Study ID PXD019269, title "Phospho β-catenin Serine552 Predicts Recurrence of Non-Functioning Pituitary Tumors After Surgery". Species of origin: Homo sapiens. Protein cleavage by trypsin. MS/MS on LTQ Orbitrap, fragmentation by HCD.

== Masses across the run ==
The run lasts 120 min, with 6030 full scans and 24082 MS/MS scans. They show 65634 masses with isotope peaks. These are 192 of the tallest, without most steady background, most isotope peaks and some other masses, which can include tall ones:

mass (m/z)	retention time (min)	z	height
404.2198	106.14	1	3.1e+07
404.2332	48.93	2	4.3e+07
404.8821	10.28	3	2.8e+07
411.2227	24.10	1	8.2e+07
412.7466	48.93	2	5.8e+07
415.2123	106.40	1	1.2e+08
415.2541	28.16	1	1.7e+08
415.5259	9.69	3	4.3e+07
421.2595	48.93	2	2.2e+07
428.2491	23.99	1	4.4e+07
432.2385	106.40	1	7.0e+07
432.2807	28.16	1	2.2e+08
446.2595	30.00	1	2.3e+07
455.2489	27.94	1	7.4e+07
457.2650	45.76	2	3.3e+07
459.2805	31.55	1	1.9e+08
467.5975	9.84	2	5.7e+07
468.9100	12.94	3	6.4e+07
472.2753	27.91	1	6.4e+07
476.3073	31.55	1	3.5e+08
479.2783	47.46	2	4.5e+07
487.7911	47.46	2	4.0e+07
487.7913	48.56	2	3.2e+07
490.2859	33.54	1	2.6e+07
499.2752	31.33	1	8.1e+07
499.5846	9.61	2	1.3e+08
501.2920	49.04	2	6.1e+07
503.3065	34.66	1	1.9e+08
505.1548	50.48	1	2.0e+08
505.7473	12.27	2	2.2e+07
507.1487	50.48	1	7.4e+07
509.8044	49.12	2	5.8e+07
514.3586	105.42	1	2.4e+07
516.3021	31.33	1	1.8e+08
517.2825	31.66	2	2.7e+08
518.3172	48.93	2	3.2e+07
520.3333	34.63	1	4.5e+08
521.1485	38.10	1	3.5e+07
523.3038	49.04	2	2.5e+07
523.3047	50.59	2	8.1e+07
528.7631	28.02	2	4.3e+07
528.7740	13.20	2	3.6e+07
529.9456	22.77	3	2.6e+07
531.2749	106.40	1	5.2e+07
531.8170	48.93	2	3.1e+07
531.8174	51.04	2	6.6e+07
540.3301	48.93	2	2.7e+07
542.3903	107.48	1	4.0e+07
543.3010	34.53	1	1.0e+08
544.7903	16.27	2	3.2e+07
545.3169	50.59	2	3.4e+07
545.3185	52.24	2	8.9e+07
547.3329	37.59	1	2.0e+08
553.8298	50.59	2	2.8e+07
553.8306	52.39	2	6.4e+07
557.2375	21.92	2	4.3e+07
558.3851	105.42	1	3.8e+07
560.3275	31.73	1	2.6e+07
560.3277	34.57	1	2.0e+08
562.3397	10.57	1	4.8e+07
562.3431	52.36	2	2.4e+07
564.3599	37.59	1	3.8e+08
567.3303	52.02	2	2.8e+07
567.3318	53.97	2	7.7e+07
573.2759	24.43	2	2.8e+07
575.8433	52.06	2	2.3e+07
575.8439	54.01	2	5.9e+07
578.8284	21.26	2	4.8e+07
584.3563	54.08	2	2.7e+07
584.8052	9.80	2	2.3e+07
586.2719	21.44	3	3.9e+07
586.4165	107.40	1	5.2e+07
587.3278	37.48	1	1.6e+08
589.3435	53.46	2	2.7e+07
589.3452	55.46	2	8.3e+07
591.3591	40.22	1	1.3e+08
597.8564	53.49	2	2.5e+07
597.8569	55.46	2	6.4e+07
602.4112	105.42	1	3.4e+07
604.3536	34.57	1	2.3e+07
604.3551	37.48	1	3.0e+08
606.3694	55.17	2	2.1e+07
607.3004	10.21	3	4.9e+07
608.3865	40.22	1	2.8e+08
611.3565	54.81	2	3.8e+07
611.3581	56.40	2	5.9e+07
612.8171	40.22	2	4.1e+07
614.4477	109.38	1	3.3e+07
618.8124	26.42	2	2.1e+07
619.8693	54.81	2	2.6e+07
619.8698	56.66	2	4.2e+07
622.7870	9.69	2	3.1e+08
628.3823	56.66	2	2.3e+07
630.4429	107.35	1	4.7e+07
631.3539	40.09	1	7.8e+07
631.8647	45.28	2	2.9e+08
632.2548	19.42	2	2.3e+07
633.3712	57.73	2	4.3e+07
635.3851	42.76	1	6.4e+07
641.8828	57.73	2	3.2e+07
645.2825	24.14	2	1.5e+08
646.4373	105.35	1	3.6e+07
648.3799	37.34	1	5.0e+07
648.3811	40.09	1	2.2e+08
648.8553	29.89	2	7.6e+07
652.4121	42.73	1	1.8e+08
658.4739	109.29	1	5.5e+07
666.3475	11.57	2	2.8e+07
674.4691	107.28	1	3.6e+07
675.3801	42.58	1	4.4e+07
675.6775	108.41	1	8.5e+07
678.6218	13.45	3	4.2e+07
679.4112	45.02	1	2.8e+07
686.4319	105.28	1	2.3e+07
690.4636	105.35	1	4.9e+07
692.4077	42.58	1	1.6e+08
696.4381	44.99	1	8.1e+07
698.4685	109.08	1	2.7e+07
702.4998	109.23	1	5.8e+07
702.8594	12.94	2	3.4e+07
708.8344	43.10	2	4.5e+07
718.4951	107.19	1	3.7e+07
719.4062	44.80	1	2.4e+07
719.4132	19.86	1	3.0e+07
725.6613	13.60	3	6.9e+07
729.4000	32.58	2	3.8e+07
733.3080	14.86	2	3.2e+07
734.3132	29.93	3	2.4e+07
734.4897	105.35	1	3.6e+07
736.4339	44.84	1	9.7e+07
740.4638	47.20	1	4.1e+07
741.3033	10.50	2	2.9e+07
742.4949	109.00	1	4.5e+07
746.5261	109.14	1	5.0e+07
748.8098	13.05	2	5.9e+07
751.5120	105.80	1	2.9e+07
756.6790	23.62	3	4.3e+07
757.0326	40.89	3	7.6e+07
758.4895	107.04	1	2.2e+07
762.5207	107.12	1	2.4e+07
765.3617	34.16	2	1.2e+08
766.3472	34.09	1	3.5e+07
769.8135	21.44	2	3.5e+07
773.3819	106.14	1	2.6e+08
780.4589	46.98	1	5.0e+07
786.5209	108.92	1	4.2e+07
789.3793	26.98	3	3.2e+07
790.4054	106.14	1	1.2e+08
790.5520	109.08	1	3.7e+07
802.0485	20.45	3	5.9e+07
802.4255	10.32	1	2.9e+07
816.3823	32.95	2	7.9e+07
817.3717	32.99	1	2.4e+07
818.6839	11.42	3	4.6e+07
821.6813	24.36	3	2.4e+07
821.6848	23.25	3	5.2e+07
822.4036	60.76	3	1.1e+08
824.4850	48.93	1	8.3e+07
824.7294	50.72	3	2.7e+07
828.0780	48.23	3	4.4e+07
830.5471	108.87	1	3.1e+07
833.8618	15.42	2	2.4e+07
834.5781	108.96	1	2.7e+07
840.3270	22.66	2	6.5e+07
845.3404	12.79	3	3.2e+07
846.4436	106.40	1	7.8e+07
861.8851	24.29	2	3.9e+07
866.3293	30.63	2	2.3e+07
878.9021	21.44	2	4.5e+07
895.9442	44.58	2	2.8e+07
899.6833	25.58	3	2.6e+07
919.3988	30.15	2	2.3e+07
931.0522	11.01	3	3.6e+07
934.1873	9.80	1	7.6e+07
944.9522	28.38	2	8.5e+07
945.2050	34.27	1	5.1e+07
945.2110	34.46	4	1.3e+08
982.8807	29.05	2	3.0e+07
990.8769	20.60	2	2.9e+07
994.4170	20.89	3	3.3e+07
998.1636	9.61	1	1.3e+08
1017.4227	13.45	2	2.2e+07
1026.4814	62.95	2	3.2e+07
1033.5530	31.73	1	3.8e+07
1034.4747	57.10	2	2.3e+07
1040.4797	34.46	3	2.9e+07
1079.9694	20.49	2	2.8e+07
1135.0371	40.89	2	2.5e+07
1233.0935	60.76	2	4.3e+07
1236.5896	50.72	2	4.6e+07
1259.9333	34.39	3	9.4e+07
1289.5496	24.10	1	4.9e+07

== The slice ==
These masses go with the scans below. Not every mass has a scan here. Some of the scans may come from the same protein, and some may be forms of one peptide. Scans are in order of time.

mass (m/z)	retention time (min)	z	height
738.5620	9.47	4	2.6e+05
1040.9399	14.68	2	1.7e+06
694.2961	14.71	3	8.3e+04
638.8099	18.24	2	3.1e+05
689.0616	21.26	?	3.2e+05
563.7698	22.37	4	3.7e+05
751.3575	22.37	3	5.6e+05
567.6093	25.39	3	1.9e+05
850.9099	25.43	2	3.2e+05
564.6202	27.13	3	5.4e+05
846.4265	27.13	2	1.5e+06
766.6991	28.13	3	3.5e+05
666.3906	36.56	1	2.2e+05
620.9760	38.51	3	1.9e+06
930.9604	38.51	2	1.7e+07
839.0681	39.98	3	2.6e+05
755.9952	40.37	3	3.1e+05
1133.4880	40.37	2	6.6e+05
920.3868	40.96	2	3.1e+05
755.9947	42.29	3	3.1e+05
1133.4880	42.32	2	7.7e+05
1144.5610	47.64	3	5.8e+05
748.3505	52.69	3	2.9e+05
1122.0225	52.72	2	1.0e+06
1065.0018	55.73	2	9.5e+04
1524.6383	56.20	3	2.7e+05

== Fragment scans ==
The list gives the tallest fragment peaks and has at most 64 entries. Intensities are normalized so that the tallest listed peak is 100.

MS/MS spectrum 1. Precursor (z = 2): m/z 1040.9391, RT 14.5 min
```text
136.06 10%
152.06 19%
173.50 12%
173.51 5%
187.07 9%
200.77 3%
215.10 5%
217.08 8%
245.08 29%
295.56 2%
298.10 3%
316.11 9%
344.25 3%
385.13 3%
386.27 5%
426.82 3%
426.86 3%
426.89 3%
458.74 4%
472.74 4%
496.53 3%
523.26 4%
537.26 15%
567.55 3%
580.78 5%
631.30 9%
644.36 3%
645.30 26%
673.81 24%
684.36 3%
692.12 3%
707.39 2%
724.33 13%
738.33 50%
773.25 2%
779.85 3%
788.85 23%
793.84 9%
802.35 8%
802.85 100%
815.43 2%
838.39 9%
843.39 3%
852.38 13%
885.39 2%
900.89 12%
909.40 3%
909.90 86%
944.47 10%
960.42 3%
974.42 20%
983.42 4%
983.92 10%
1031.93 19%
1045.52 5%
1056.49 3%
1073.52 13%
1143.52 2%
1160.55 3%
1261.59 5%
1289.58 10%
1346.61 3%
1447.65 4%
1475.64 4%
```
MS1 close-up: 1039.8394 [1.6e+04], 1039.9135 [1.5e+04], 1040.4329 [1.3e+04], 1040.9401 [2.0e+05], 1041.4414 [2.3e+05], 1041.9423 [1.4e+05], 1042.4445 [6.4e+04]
Top hit: [TMT6plex]-RGGGSGGGEESEGEEVDED (0.99)
Fragment annotation:
b15^2: 802.85
b17^2: 909.90
b14^2: 738.33
y2-H2O: 245.08
b12^2: 645.30
b13^2: 673.81
b18^2: 974.42
parent-H2O^2: 1031.93
b10^2: 537.26
b10: 1073.52
b16^2: 852.38
b17-H2O^2: 900.89
b12: 1289.58
b9: 944.47
b15-H2O^2: 793.84
int(GEE): 316.11
int(GE): 187.07
int(ES): 217.08
b1: 386.27
a12: 1261.59
b11^2: 580.78
a10: 1045.52
int(VD): 215.10
b14: 1475.64
a14: 1447.65
b9^2: 472.74
b11: 1160.55
b5: 644.36
b13: 1346.61
b6-NH3: 684.36
b10-NH3: 1056.49
int(GEE-H2O): 298.10
b8: 815.43
b11-NH3: 1143.52

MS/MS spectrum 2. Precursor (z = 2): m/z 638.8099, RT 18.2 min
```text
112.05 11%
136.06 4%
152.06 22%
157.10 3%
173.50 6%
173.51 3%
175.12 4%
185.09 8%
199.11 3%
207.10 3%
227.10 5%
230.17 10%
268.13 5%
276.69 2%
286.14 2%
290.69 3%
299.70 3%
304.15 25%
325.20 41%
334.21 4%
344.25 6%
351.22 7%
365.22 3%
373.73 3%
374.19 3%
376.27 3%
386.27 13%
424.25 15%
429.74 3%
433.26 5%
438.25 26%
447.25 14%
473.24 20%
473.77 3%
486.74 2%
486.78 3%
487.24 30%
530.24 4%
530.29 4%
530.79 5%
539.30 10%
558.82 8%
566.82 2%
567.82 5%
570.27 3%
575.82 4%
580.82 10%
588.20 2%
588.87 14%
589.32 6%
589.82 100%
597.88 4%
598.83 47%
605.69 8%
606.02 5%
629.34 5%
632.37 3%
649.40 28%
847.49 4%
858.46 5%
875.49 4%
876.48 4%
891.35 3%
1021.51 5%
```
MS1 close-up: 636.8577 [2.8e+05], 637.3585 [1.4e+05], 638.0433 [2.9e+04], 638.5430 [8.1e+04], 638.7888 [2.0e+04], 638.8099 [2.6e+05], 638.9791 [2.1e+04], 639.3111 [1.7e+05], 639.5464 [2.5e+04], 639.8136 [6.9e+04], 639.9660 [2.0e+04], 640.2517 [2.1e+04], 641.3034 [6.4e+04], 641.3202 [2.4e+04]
Top hit: [TMT6plex]-RPPS[Phospho]PEPST (0.99)
Fragment annotation:
parent-H3PO4^2: 589.82
b4-H3PO4^2: 325.20
b6^2: 487.24
b4-H3PO4: 649.40
b6-H3PO4^2: 438.25
y3: 304.15
b1: 386.27
whole tag: 230.17
int(PS): 185.09
b8-H3PO4^2 iso1: 530.79
int(PE): 227.10
b8-H3PO4^2: 530.29
y5: 530.24
b6-H3PO4: 875.49
b4^2: 374.19
y8: 891.35
b7-H3PO4^2: 486.78
b8-H2O^2: 570.27
int(PS-CO): 157.10
int(PE-CO): 199.11
y2: 207.10
b5-H3PO4^2: 373.73
y3-H2O: 286.14
int(PPS[Phospho]PE): 588.20

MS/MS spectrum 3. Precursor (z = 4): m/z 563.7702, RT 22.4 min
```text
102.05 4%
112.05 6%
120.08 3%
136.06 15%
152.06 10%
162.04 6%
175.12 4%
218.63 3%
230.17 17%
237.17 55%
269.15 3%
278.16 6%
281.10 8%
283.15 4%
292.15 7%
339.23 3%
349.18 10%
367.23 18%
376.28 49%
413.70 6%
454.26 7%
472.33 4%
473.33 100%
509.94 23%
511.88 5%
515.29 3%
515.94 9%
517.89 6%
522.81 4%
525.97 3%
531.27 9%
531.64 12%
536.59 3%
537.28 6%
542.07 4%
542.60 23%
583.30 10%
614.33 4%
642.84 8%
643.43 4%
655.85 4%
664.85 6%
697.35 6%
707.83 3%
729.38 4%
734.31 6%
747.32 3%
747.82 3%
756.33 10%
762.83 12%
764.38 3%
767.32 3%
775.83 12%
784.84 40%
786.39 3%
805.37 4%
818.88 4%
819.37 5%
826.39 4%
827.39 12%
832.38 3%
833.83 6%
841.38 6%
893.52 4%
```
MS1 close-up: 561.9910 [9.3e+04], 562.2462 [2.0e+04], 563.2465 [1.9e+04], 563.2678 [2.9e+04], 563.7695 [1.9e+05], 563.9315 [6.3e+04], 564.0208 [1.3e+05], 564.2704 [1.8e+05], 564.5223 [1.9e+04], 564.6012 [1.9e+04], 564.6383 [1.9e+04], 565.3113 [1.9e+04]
Top hit: [TMT6plex]-HSENETS[Phospho]DREDGLPK[TMT6plex] (0.90) / [TMT6plex]-HSENET[Phospho]SDREDGLPK[TMT6plex] (0.05)
The doubt is over which residue is modified.
Fragment annotation under the best match:
y2: 473.33
y2^2: 237.17
y1: 376.28
b12-H3PO4^2: 784.84
b1: 367.23
whole tag: 230.17
b3: 583.30
b4^2: 349.18
b11-H3PO4^2: 756.33
b3^2: 292.15
b2: 454.26
b5^2: 413.70
b4: 697.35
b13-H3PO4^2: 841.38
b12^2: 833.83
y10-H3PO4^2: 664.85
b3-H2O^2: 283.15
immonium E: 102.05
y9-H3PO4^2: 614.33
y4: 643.43
b5: 826.39
y11-H3PO4^2: 729.38
y12-H3PO4^2: 786.39
b2-H2O^2: 218.63
a1: 339.23

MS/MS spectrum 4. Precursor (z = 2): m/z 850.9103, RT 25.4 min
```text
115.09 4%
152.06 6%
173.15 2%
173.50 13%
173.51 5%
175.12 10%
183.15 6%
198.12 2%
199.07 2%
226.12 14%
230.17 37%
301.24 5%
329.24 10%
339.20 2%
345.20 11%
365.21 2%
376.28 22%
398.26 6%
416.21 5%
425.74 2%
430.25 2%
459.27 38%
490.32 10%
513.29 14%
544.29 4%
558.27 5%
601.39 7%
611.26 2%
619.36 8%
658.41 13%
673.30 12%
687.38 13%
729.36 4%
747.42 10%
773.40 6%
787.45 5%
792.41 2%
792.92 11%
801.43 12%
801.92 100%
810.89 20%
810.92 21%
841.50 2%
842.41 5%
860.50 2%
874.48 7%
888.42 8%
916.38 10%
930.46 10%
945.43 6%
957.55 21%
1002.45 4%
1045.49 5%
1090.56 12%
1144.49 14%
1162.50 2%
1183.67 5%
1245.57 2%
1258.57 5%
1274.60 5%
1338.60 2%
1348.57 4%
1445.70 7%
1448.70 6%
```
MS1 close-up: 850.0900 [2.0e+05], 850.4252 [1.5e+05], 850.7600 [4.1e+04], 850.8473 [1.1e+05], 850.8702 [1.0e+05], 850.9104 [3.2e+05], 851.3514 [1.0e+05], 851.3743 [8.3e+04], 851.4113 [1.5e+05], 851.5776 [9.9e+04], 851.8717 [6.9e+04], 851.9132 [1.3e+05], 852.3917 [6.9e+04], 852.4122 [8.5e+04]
Top hit: [TMT6plex]-VS[Phospho]DSESEGPQK[TMT6plex] (0.99)
Fragment annotation:
parent-H3PO4^2: 801.92
whole tag: 230.17
y1: 376.28
b3-H3PO4: 513.29
y4: 658.41
y8: 1090.56
b1: 329.24
y6: 874.48
y3: 601.39
b7-H3PO4: 945.43
b2-H3PO4: 398.26
a1: 301.24
y5: 787.45
y10-H3PO4: 1274.60
b8-H3PO4: 1002.45
b5-H3PO4: 729.36
b3: 611.26

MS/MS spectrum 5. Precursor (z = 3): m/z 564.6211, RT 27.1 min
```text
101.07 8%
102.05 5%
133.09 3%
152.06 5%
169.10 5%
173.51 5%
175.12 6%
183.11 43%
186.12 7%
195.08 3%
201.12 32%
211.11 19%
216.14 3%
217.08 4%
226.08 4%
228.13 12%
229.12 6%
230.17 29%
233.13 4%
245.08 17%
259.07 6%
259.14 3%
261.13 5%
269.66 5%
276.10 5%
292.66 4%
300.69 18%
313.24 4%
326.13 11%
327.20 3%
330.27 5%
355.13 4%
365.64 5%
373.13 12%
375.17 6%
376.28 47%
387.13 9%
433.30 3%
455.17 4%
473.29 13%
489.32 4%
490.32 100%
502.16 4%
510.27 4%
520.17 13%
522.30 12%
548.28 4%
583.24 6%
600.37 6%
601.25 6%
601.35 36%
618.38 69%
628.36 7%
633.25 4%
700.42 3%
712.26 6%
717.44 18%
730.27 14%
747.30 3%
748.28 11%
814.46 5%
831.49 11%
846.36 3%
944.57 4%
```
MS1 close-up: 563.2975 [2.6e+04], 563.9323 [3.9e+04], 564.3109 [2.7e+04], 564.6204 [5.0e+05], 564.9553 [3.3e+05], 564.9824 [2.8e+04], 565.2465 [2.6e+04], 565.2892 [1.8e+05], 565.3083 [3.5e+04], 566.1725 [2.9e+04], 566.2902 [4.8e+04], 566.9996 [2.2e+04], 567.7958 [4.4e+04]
Top hit: EVDEQM[Oxidation]LNVQNK[TMT6plex] (0.99)
Fragment annotation:
y2: 490.32
y3: 618.38
y1: 376.28
y3-NH3: 601.35
a2: 201.12
whole tag: 230.17
b2-H2O: 211.11
y4: 717.44
int(DE): 245.08
b6-H2O: 730.27
int(DEQM[Oxidation]): 520.17
y2-NH3: 473.29
int(DEQ): 373.13
int(LN): 228.13
b3-H2O: 326.13
y5: 831.49
b6: 748.28
immonium Q: 101.07
y3-H2O: 600.37
b5: 601.25
b2: 229.12
int(M[Oxidation]LN): 375.17
b5-H2O: 583.24
int(QM[Oxidation]): 276.10
y5-NH3: 814.46
int(M[Oxidation]L): 261.13
a1: 102.05
int(DEQ-H2O): 355.13
b4-H2O: 455.17
int(DE-CO): 217.08
int(M[Oxidation]L-CO): 233.13
y6: 944.57
y4-NH3: 700.42
int(LNV): 327.20

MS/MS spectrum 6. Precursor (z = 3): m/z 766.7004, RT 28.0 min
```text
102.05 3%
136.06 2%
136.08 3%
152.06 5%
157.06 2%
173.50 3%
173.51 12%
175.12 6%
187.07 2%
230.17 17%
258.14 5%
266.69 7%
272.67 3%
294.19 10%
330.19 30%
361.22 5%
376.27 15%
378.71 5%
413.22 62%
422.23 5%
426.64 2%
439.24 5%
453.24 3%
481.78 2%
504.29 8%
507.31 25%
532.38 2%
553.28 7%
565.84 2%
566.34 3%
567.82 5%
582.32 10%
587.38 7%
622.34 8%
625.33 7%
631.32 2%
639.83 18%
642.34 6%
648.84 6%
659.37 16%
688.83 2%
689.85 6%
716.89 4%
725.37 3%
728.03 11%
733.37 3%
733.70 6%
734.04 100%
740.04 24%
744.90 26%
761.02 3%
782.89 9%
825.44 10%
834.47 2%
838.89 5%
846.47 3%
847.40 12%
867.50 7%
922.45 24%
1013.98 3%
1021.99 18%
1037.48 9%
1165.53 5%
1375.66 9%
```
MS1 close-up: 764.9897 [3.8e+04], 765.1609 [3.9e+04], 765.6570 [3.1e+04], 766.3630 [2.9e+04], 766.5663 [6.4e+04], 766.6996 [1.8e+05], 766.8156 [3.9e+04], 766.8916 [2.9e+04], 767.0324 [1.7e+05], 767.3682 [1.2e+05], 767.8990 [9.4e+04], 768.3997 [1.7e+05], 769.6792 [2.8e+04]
Top hit: [TMT6plex]-ASRDPS[Phospho]PIQDGNEDMK[TMT6plex] (0.99)
Fragment annotation:
parent-H3PO4^3: 734.04
b6-H3PO4^2: 413.22
b4^2: 330.19
y2: 507.31
y6: 922.45
b10-H3PO4^2: 639.83
whole tag: 230.17
b4: 659.37
y1: 376.27
b14-H3PO4^2: 847.40
b6-H3PO4: 825.44
b9-H3PO4^2: 582.32
y7: 1037.48
y10: 1375.66
y3: 622.34
b4-NH3: 642.34
y8: 1165.53
b5^2: 378.71
parent-NH3^3: 761.02
b3^2: 272.67
y4-H2O: 733.37
immonium E: 102.05
b12-H3PO4^2: 725.37
b10^2: 688.83

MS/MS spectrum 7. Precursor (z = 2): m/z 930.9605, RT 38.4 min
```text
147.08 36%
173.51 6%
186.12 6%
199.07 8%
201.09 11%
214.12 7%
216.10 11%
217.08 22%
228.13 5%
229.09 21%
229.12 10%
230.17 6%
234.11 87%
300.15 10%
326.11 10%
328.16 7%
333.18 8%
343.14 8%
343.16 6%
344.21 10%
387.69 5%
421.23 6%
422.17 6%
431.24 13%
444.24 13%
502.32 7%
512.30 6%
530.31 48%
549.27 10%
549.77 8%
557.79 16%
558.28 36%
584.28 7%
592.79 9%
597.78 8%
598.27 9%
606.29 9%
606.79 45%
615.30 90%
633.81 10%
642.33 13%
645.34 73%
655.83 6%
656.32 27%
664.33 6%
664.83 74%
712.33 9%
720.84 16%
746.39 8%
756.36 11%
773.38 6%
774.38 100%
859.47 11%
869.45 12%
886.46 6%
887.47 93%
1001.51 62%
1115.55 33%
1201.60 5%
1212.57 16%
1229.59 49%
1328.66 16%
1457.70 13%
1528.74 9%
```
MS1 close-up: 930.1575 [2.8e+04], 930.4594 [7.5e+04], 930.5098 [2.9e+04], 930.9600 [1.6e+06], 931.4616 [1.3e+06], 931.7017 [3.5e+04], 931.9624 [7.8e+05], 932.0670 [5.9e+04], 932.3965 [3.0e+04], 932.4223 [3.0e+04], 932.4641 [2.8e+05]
Top hit: [TMT6plex]-NSVDELNNNVEAVSQ (0.99)
Fragment annotation:
b5: 774.38
b6: 887.47
y6-NH3: 615.30
y2: 234.11
b4: 645.34
b7: 1001.51
b9: 1229.59
b3: 530.31
y1: 147.08
b8: 1115.55
y2-NH3: 217.08
int(NN): 229.09
b10: 1328.66
b9-NH3: 1212.57
b11: 1457.70
b2: 431.24
b6-H2O: 869.45
a6: 859.47
y2-H2O: 216.10
int(EA): 201.09
int(VEA): 300.15
int(VE): 229.12
b1: 344.21
b12: 1528.74
int(NNN): 343.14
y3: 333.18
a5: 746.39
int(NV): 214.12
a3: 502.32
int(NNV): 328.16
int(NVE): 343.16
int(NV-CO): 186.12
whole tag: 230.17
b3-H2O: 512.30
a9: 1201.60
int(LN): 228.13

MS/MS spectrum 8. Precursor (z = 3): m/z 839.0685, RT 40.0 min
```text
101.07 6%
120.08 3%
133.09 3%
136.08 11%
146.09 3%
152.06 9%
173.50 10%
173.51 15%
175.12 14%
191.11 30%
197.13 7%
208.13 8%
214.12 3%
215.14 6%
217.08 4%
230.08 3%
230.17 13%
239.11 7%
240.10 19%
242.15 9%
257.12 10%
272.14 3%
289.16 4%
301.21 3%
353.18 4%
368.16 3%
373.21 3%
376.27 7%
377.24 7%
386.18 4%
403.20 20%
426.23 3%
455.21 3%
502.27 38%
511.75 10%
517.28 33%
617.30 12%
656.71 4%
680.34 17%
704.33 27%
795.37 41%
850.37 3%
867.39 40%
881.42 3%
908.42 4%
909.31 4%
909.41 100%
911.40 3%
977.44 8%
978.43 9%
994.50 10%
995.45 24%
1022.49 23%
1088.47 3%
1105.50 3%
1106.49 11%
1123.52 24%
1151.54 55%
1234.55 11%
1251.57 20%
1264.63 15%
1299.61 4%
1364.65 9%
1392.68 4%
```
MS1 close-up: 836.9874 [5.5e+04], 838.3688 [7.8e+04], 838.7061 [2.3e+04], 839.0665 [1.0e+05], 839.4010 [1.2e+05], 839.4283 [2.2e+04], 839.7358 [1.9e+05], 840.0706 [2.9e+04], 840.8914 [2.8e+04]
Top hit: [TMT6plex]-ATDYDNIEIQQQYSDVNNR (0.99)
Fragment annotation:
b6: 909.41
b8: 1151.54
b5: 795.37
y7: 867.39
y4: 502.27
b3: 517.28
y6: 704.33
y8: 995.45
y9: 1123.52
b7: 1022.49
y3: 403.20
y10: 1251.57
b4: 680.34
b9: 1264.63
y1: 175.12
whole tag: 230.17
y5: 617.30
immonium Y: 136.08
y9-NH3: 1106.49
y10-NH3: 1234.55
a7: 994.50
int(QQ): 257.12
y8-NH3: 978.43
int(IQ): 242.15
y11: 1364.65
y8-H2O: 977.44
immonium Q: 101.07
y3-NH3: 386.18
b10: 1392.68
y2: 289.16
int(TD): 217.08
int(DN): 230.08
b1: 301.21
y7-NH3: 850.37
y9-H2O: 1105.50
int(VN): 214.12
a6: 881.42
y2-NH3: 272.14

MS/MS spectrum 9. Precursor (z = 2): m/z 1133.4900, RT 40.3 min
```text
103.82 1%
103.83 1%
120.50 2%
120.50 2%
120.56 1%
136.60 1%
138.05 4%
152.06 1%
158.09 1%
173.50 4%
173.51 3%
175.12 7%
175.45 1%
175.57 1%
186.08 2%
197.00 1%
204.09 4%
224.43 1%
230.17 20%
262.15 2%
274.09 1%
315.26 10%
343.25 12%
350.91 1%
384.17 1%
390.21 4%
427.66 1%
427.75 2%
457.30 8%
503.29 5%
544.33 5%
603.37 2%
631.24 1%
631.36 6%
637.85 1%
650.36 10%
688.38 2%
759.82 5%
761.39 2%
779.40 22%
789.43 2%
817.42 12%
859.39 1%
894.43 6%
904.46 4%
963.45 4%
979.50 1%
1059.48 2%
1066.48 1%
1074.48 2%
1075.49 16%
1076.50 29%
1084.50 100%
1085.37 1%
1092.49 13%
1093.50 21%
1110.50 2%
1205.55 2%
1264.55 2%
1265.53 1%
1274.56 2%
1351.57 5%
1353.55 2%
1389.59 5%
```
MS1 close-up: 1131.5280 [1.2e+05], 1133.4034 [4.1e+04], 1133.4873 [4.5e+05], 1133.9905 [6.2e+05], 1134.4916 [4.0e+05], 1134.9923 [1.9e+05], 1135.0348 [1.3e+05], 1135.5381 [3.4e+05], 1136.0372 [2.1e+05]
Top hit: [TMT6plex]-INSSGESGDES[Phospho]DEFLQSR (0.99)
Fragment annotation:
parent-H3PO4^2: 1084.50
b9: 1076.50
y6: 779.40
whole tag: 230.17
y9-H3PO4: 1092.49
b6: 817.42
b1: 343.25
a1: 315.26
y5: 650.36
b2: 457.30
y1: 175.12
y7: 894.43
b4: 631.36
b3: 544.33
b12-H3PO4: 1389.59
y4: 503.29
y12-H3PO4: 1351.57
y3: 390.21
b7: 904.46
y8-H3PO4: 963.45
y6-H2O: 761.39
b10: 1205.55
a6: 789.43
b5: 688.38
y2: 262.15
b11-H3PO4: 1274.56
b9-NH3: 1059.48
a4: 603.37
y11-H3PO4: 1264.55
y1-NH3: 158.09

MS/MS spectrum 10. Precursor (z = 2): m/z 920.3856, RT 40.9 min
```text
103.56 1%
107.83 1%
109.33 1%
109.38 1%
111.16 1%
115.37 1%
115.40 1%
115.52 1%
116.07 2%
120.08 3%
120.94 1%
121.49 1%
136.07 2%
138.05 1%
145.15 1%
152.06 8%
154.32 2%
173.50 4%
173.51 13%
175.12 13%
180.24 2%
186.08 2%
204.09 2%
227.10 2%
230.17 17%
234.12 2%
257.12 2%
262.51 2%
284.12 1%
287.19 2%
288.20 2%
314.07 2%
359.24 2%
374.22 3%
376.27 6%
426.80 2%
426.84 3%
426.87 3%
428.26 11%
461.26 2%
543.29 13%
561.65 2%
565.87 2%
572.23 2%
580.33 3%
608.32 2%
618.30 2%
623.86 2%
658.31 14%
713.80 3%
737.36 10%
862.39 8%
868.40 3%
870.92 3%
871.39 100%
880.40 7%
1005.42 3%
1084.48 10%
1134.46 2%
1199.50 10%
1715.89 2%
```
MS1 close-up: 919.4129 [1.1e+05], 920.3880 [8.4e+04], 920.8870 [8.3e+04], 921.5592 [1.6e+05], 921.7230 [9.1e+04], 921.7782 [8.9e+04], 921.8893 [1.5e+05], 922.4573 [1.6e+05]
Top hit: [TMT6plex]-GSSFEMTDDDS[Phospho]AIR (0.99)
Fragment annotation:
parent-H3PO4^2: 871.39
whole tag: 230.17
y6-H3PO4: 658.31
y5-H3PO4: 543.29
y1: 175.12
y4-H3PO4: 428.26
b5: 737.36
b8: 1084.48
b9: 1199.50
b2: 374.22
b6: 868.40
immonium F: 120.08
a4: 580.33
y9-H3PO4: 1005.42
b4: 608.32
y10-H3PO4: 1134.46
b1: 287.19
y2: 288.20
y3: 359.24
b3: 461.26

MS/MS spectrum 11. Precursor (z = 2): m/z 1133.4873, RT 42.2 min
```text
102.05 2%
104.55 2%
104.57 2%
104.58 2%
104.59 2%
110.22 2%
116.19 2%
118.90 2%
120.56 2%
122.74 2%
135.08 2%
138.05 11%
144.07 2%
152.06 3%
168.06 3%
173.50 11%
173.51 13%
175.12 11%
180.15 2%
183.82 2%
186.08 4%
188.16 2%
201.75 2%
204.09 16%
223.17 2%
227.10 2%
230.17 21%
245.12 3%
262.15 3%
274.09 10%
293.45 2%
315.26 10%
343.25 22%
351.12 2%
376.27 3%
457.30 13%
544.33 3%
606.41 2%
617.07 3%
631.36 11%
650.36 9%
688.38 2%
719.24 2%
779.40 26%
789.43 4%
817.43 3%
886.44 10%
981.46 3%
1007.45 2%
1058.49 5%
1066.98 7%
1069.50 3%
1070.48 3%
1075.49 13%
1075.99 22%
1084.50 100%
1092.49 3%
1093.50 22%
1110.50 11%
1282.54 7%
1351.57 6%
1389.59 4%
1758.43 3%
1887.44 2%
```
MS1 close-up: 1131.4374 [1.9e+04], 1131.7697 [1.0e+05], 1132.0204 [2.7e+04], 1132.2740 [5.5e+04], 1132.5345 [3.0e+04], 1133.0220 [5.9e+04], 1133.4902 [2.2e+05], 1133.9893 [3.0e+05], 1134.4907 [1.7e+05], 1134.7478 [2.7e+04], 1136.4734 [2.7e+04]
The same precursor as scan 9, but 2 min later. A modification may sit on another residue here, which would move the fragments between the two sites. Shared peaks include that scan's b3, b4, b5, b6, y1, y2, y5 and y6.
Top hit: [TMT6plex]-INSSGES[Phospho]GDESDEFLQSR (0.99)
Fragment annotation:
parent-H3PO4^2: 1084.50
y6: 779.40
b1: 343.25
whole tag: 230.17
b2: 457.30
y1: 175.12
y9: 1110.50
b4: 631.36
b7-H3PO4: 886.44
a1: 315.26
y5: 650.36
y11: 1282.54
y12-H3PO4: 1351.57
b9-H3PO4: 1058.49
a6: 789.43
b12-H3PO4: 1389.59
y8: 981.46
b6: 817.43
y2: 262.15
b3: 544.33
y2-NH3: 245.12
y9-H2O: 1092.49
b5: 688.38
immonium E: 102.05

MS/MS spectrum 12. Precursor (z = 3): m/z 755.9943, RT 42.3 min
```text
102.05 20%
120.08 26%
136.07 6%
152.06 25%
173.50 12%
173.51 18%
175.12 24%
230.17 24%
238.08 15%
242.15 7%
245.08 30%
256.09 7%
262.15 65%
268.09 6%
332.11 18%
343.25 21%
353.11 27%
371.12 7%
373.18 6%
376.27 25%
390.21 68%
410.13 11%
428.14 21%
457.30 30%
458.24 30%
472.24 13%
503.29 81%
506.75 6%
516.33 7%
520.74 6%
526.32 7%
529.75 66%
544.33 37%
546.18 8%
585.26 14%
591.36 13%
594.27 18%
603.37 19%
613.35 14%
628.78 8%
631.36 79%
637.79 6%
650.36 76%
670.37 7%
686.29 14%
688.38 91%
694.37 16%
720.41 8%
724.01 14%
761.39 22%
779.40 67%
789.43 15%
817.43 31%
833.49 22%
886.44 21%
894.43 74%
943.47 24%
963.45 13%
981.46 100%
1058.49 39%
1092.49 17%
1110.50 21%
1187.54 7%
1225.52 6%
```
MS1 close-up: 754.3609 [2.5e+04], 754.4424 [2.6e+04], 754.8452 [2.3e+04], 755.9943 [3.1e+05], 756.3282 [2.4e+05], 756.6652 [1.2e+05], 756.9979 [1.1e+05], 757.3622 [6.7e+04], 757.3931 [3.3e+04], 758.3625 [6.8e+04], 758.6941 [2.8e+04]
Same neutral mass as scan 11, at another charge and at about the same time. Recurring here: that scan's b5, b6, y1, y2, y5, y6, y8 and y9.
Top hit: [TMT6plex]-INSSGES[Phospho]GDESDEFLQSR (0.99)
Fragment annotation:
y8: 981.46
b5: 688.38
y4: 503.29
b4: 631.36
y5: 650.36
y7: 894.43
y3: 390.21
y6: 779.40
y2: 262.15
b9-H3PO4: 1058.49
b3: 544.33
b6: 817.43
b2: 457.30
int(DE): 245.08
immonium F: 120.08
whole tag: 230.17
b8-H3PO4: 943.47
y1: 175.12
y6-H2O: 761.39
y9: 1110.50
b1: 343.25
b7-H3PO4: 886.44
immonium E: 102.05
a4: 603.37
int(DES): 332.11
y9-H2O: 1092.49
a6: 789.43
b4-H2O: 613.35
y8-H2O: 963.45
b5-H2O: 670.37
b3-H2O: 526.32
int(LQ): 242.15
b10-H3PO4: 1187.54
a3: 516.33
y10: 1225.52
y3-NH3: 373.18

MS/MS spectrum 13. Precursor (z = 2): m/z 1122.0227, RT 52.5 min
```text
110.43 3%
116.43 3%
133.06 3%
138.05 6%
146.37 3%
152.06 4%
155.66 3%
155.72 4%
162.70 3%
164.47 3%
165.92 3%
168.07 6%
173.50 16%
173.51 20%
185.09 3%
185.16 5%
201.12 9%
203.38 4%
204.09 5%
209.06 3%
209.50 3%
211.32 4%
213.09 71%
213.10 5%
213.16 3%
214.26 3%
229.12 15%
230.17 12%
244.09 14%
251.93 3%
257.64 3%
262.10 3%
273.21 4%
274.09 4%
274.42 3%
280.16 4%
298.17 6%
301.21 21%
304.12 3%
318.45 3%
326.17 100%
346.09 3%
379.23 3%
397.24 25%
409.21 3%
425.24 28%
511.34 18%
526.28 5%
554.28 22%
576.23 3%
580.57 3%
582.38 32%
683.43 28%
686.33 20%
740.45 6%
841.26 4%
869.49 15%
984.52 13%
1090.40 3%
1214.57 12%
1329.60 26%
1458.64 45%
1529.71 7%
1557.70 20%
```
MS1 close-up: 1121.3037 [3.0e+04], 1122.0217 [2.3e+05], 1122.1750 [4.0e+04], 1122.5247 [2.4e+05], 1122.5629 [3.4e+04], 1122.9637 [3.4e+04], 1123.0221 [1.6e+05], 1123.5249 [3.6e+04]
Top hit: [TMT6plex]-APLATGEDDDDEVPDLVEN (0.99)
Fragment annotation:
int(EVP): 326.17
b12: 1458.64
b4: 582.38
int(VPDL): 425.24
b5: 683.43
b11: 1329.60
int(PDLVE): 554.28
b1: 301.21
b13: 1557.70
y6: 686.33
b3: 511.34
b7: 869.49
y2-H2O: 244.09
b8: 984.52
b10: 1214.57
whole tag: 230.17
a13: 1529.71
b6: 740.45
a1: 273.21
y2: 262.10
y1: 133.06
int(DDD): 346.09

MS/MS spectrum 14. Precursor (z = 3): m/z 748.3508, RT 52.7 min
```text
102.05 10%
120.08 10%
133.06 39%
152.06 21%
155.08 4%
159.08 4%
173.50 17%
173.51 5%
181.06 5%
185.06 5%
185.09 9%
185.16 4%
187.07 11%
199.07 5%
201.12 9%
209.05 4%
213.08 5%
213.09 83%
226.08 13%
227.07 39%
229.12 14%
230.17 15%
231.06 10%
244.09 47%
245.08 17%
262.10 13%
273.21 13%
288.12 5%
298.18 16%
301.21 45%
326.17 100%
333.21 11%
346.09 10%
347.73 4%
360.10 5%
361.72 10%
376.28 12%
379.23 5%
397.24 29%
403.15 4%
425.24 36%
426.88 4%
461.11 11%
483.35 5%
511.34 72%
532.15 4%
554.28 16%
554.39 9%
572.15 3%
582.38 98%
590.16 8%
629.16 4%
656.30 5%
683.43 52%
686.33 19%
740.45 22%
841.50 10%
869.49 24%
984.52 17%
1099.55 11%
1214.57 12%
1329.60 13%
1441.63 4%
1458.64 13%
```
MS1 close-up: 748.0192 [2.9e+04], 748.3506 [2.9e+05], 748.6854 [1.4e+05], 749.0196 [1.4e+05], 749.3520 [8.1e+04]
The same neutral mass as scan 13, in a different charge state and at about the same time. Recurring here: that scan's b7, b8, b10, b11, b12, y1, y2 and y6.
Top hit: [TMT6plex]-APLATGEDDDDEVPDLVEN (0.99)
Fragment annotation:
int(EVP): 326.17
b4: 582.38
int(PD): 213.09
b3: 511.34
b5: 683.43
y2-H2O: 244.09
b1: 301.21
y1: 133.06
int(VPDL): 425.24
b7: 869.49
b6: 740.45
y6: 686.33
y2-NH3: 245.08
b8: 984.52
int(PDLVE): 554.28
whole tag: 230.17
int(EV): 229.12
b12: 1458.64
b11: 1329.60
y2: 262.10
a1: 273.21
b10: 1214.57
int(GE): 187.07
int(DDDD): 461.11
b9: 1099.55
int(DD): 231.06
int(DDD): 346.09
immonium E: 102.05
a7: 841.50
int(EV-CO): 201.12
a4: 554.39
int(PD-CO): 185.09
a3: 483.35
int(EDD): 360.10
int(TGE): 288.12
int(TG): 159.08
int(TGED): 403.15

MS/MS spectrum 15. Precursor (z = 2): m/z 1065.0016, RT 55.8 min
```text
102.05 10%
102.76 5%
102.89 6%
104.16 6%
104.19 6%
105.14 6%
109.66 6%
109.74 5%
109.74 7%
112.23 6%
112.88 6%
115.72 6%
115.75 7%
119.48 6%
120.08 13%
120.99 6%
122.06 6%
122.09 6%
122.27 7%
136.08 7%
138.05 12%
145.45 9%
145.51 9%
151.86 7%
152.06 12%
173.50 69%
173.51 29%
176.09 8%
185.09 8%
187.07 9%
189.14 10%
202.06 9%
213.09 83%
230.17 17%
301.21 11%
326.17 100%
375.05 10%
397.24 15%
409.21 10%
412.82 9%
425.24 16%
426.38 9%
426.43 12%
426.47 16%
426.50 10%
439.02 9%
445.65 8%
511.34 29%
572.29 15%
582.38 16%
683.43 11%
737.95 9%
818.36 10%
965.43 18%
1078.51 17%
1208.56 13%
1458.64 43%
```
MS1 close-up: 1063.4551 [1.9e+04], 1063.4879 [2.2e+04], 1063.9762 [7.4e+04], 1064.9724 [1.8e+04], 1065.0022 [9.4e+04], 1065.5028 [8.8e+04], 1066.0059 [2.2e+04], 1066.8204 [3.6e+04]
Compared with scan 14, this peptide measures about 114.04 Da lighter. The peaks in common include scan 14's b1, b3, b4, b5 and b12. Shifted by that mass: scan 14's y6 to 572.29 (y5 here).
Top hit: [TMT6plex]-APLATGEDDDDEVPDLVE (0.80)
Fragment annotation:
b12: 1458.64
b3: 511.34
whole tag: 230.17
b4: 582.38
y5: 572.29
b1: 301.21
b5: 683.43
immonium E: 102.05

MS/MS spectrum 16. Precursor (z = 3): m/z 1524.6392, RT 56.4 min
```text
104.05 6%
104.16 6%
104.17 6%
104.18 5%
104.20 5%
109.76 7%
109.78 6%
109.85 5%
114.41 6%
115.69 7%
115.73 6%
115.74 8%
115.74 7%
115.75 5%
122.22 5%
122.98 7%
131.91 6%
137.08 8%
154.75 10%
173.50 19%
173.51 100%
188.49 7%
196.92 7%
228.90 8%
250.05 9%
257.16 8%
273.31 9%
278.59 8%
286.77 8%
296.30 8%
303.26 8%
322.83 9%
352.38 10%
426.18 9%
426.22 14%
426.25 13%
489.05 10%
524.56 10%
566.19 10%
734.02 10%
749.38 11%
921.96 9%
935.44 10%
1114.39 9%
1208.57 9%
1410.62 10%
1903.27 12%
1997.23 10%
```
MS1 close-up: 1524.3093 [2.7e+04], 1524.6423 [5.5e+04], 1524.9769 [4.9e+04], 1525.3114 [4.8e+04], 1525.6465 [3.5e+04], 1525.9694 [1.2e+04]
Top hit: [TMT6plex]-TQSYPTDWSDDESNNPFSSTDANGDSNPFDDDATSGTEVR via the M+1 peak (0.55)
Fragment annotation:
y7: 749.38
b10: 1410.62
y9: 935.44
b8: 1208.57
y2-NH3: 257.16

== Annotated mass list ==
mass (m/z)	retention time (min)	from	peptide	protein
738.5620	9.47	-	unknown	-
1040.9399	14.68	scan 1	[TMT6plex]-RGGGSGGGEESEGEEVDED	PURB
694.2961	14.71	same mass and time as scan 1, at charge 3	[TMT6plex]-RGGGSGGGEESEGEEVDED	PURB
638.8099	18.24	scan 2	[TMT6plex]-RPPS[Phospho]PEPST	SPTBN1
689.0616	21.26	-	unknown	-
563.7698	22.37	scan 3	[TMT6plex]-HSENETS[Phospho]DREDGLPK[TMT6plex] (site uncertain)	IWS1
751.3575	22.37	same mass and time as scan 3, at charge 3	[TMT6plex]-HSENETS[Phospho]DREDGLPK[TMT6plex] (site uncertain)	IWS1
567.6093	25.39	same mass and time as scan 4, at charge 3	[TMT6plex]-VS[Phospho]DSESEGPQK[TMT6plex]	IWS1
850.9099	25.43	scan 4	[TMT6plex]-VS[Phospho]DSESEGPQK[TMT6plex]	IWS1
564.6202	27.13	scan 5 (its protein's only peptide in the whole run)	EVDEQM[Oxidation]LNVQNK[TMT6plex]	TUBB4B (or a close relative) (rests on one peptide)
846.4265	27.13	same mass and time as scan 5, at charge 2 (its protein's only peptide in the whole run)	EVDEQM[Oxidation]LNVQNK[TMT6plex]	TUBB4B (or a close relative) (rests on one peptide)
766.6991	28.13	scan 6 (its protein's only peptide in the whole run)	[TMT6plex]-ASRDPS[Phospho]PIQDGNEDMK[TMT6plex]	CAMK4 (rests on one peptide)
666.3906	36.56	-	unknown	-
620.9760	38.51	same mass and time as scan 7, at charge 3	[TMT6plex]-NSVDELNNNVEAVSQ	FGB
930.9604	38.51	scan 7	[TMT6plex]-NSVDELNNNVEAVSQ	FGB
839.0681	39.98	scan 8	[TMT6plex]-ATDYDNIEIQQQYSDVNNR	SPTBN1
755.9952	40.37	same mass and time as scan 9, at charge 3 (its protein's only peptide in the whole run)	[TMT6plex]-INSSGESGDES[Phospho]DEFLQSR	EIF5B (rests on one peptide)
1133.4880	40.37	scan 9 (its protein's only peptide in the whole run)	[TMT6plex]-INSSGESGDES[Phospho]DEFLQSR	EIF5B (rests on one peptide)
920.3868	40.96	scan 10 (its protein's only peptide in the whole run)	[TMT6plex]-GSSFEMTDDDS[Phospho]AIR	DHX30 (rests on one peptide)
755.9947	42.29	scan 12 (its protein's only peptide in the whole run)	[TMT6plex]-INSSGES[Phospho]GDESDEFLQSR	EIF5B (rests on one peptide)
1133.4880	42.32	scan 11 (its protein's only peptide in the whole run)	[TMT6plex]-INSSGES[Phospho]GDESDEFLQSR	EIF5B (rests on one peptide)
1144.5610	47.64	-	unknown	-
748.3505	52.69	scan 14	[TMT6plex]-APLATGEDDDDEVPDLVEN	BTF3
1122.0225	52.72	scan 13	[TMT6plex]-APLATGEDDDDEVPDLVEN	BTF3
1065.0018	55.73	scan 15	[TMT6plex]-APLATGEDDDDEVPDLVE (uncertain)	BTF3, if the peptide is right
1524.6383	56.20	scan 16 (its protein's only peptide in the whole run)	[TMT6plex]-TQSYPTDWSDDESNNPFSSTDANGDSNPFDDDATSGTEVR via the M+1 peak (uncertain)	PACSIN2, if the peptide is right (rests on one peptide)

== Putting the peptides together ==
- Scans 2 and 8: 2 peptides of Spectrin beta chain, non-erythrocytic 1 (SPTBN1, Q01082). These scans cover residues 6-24 and 2099-2107 of its 2364 residues.
- Scans 3 and 4: 2 peptides of Protein IWS1 homolog (IWS1, Q96ST2). These scans cover residues 48-62 and 299-309 of its 819 residues.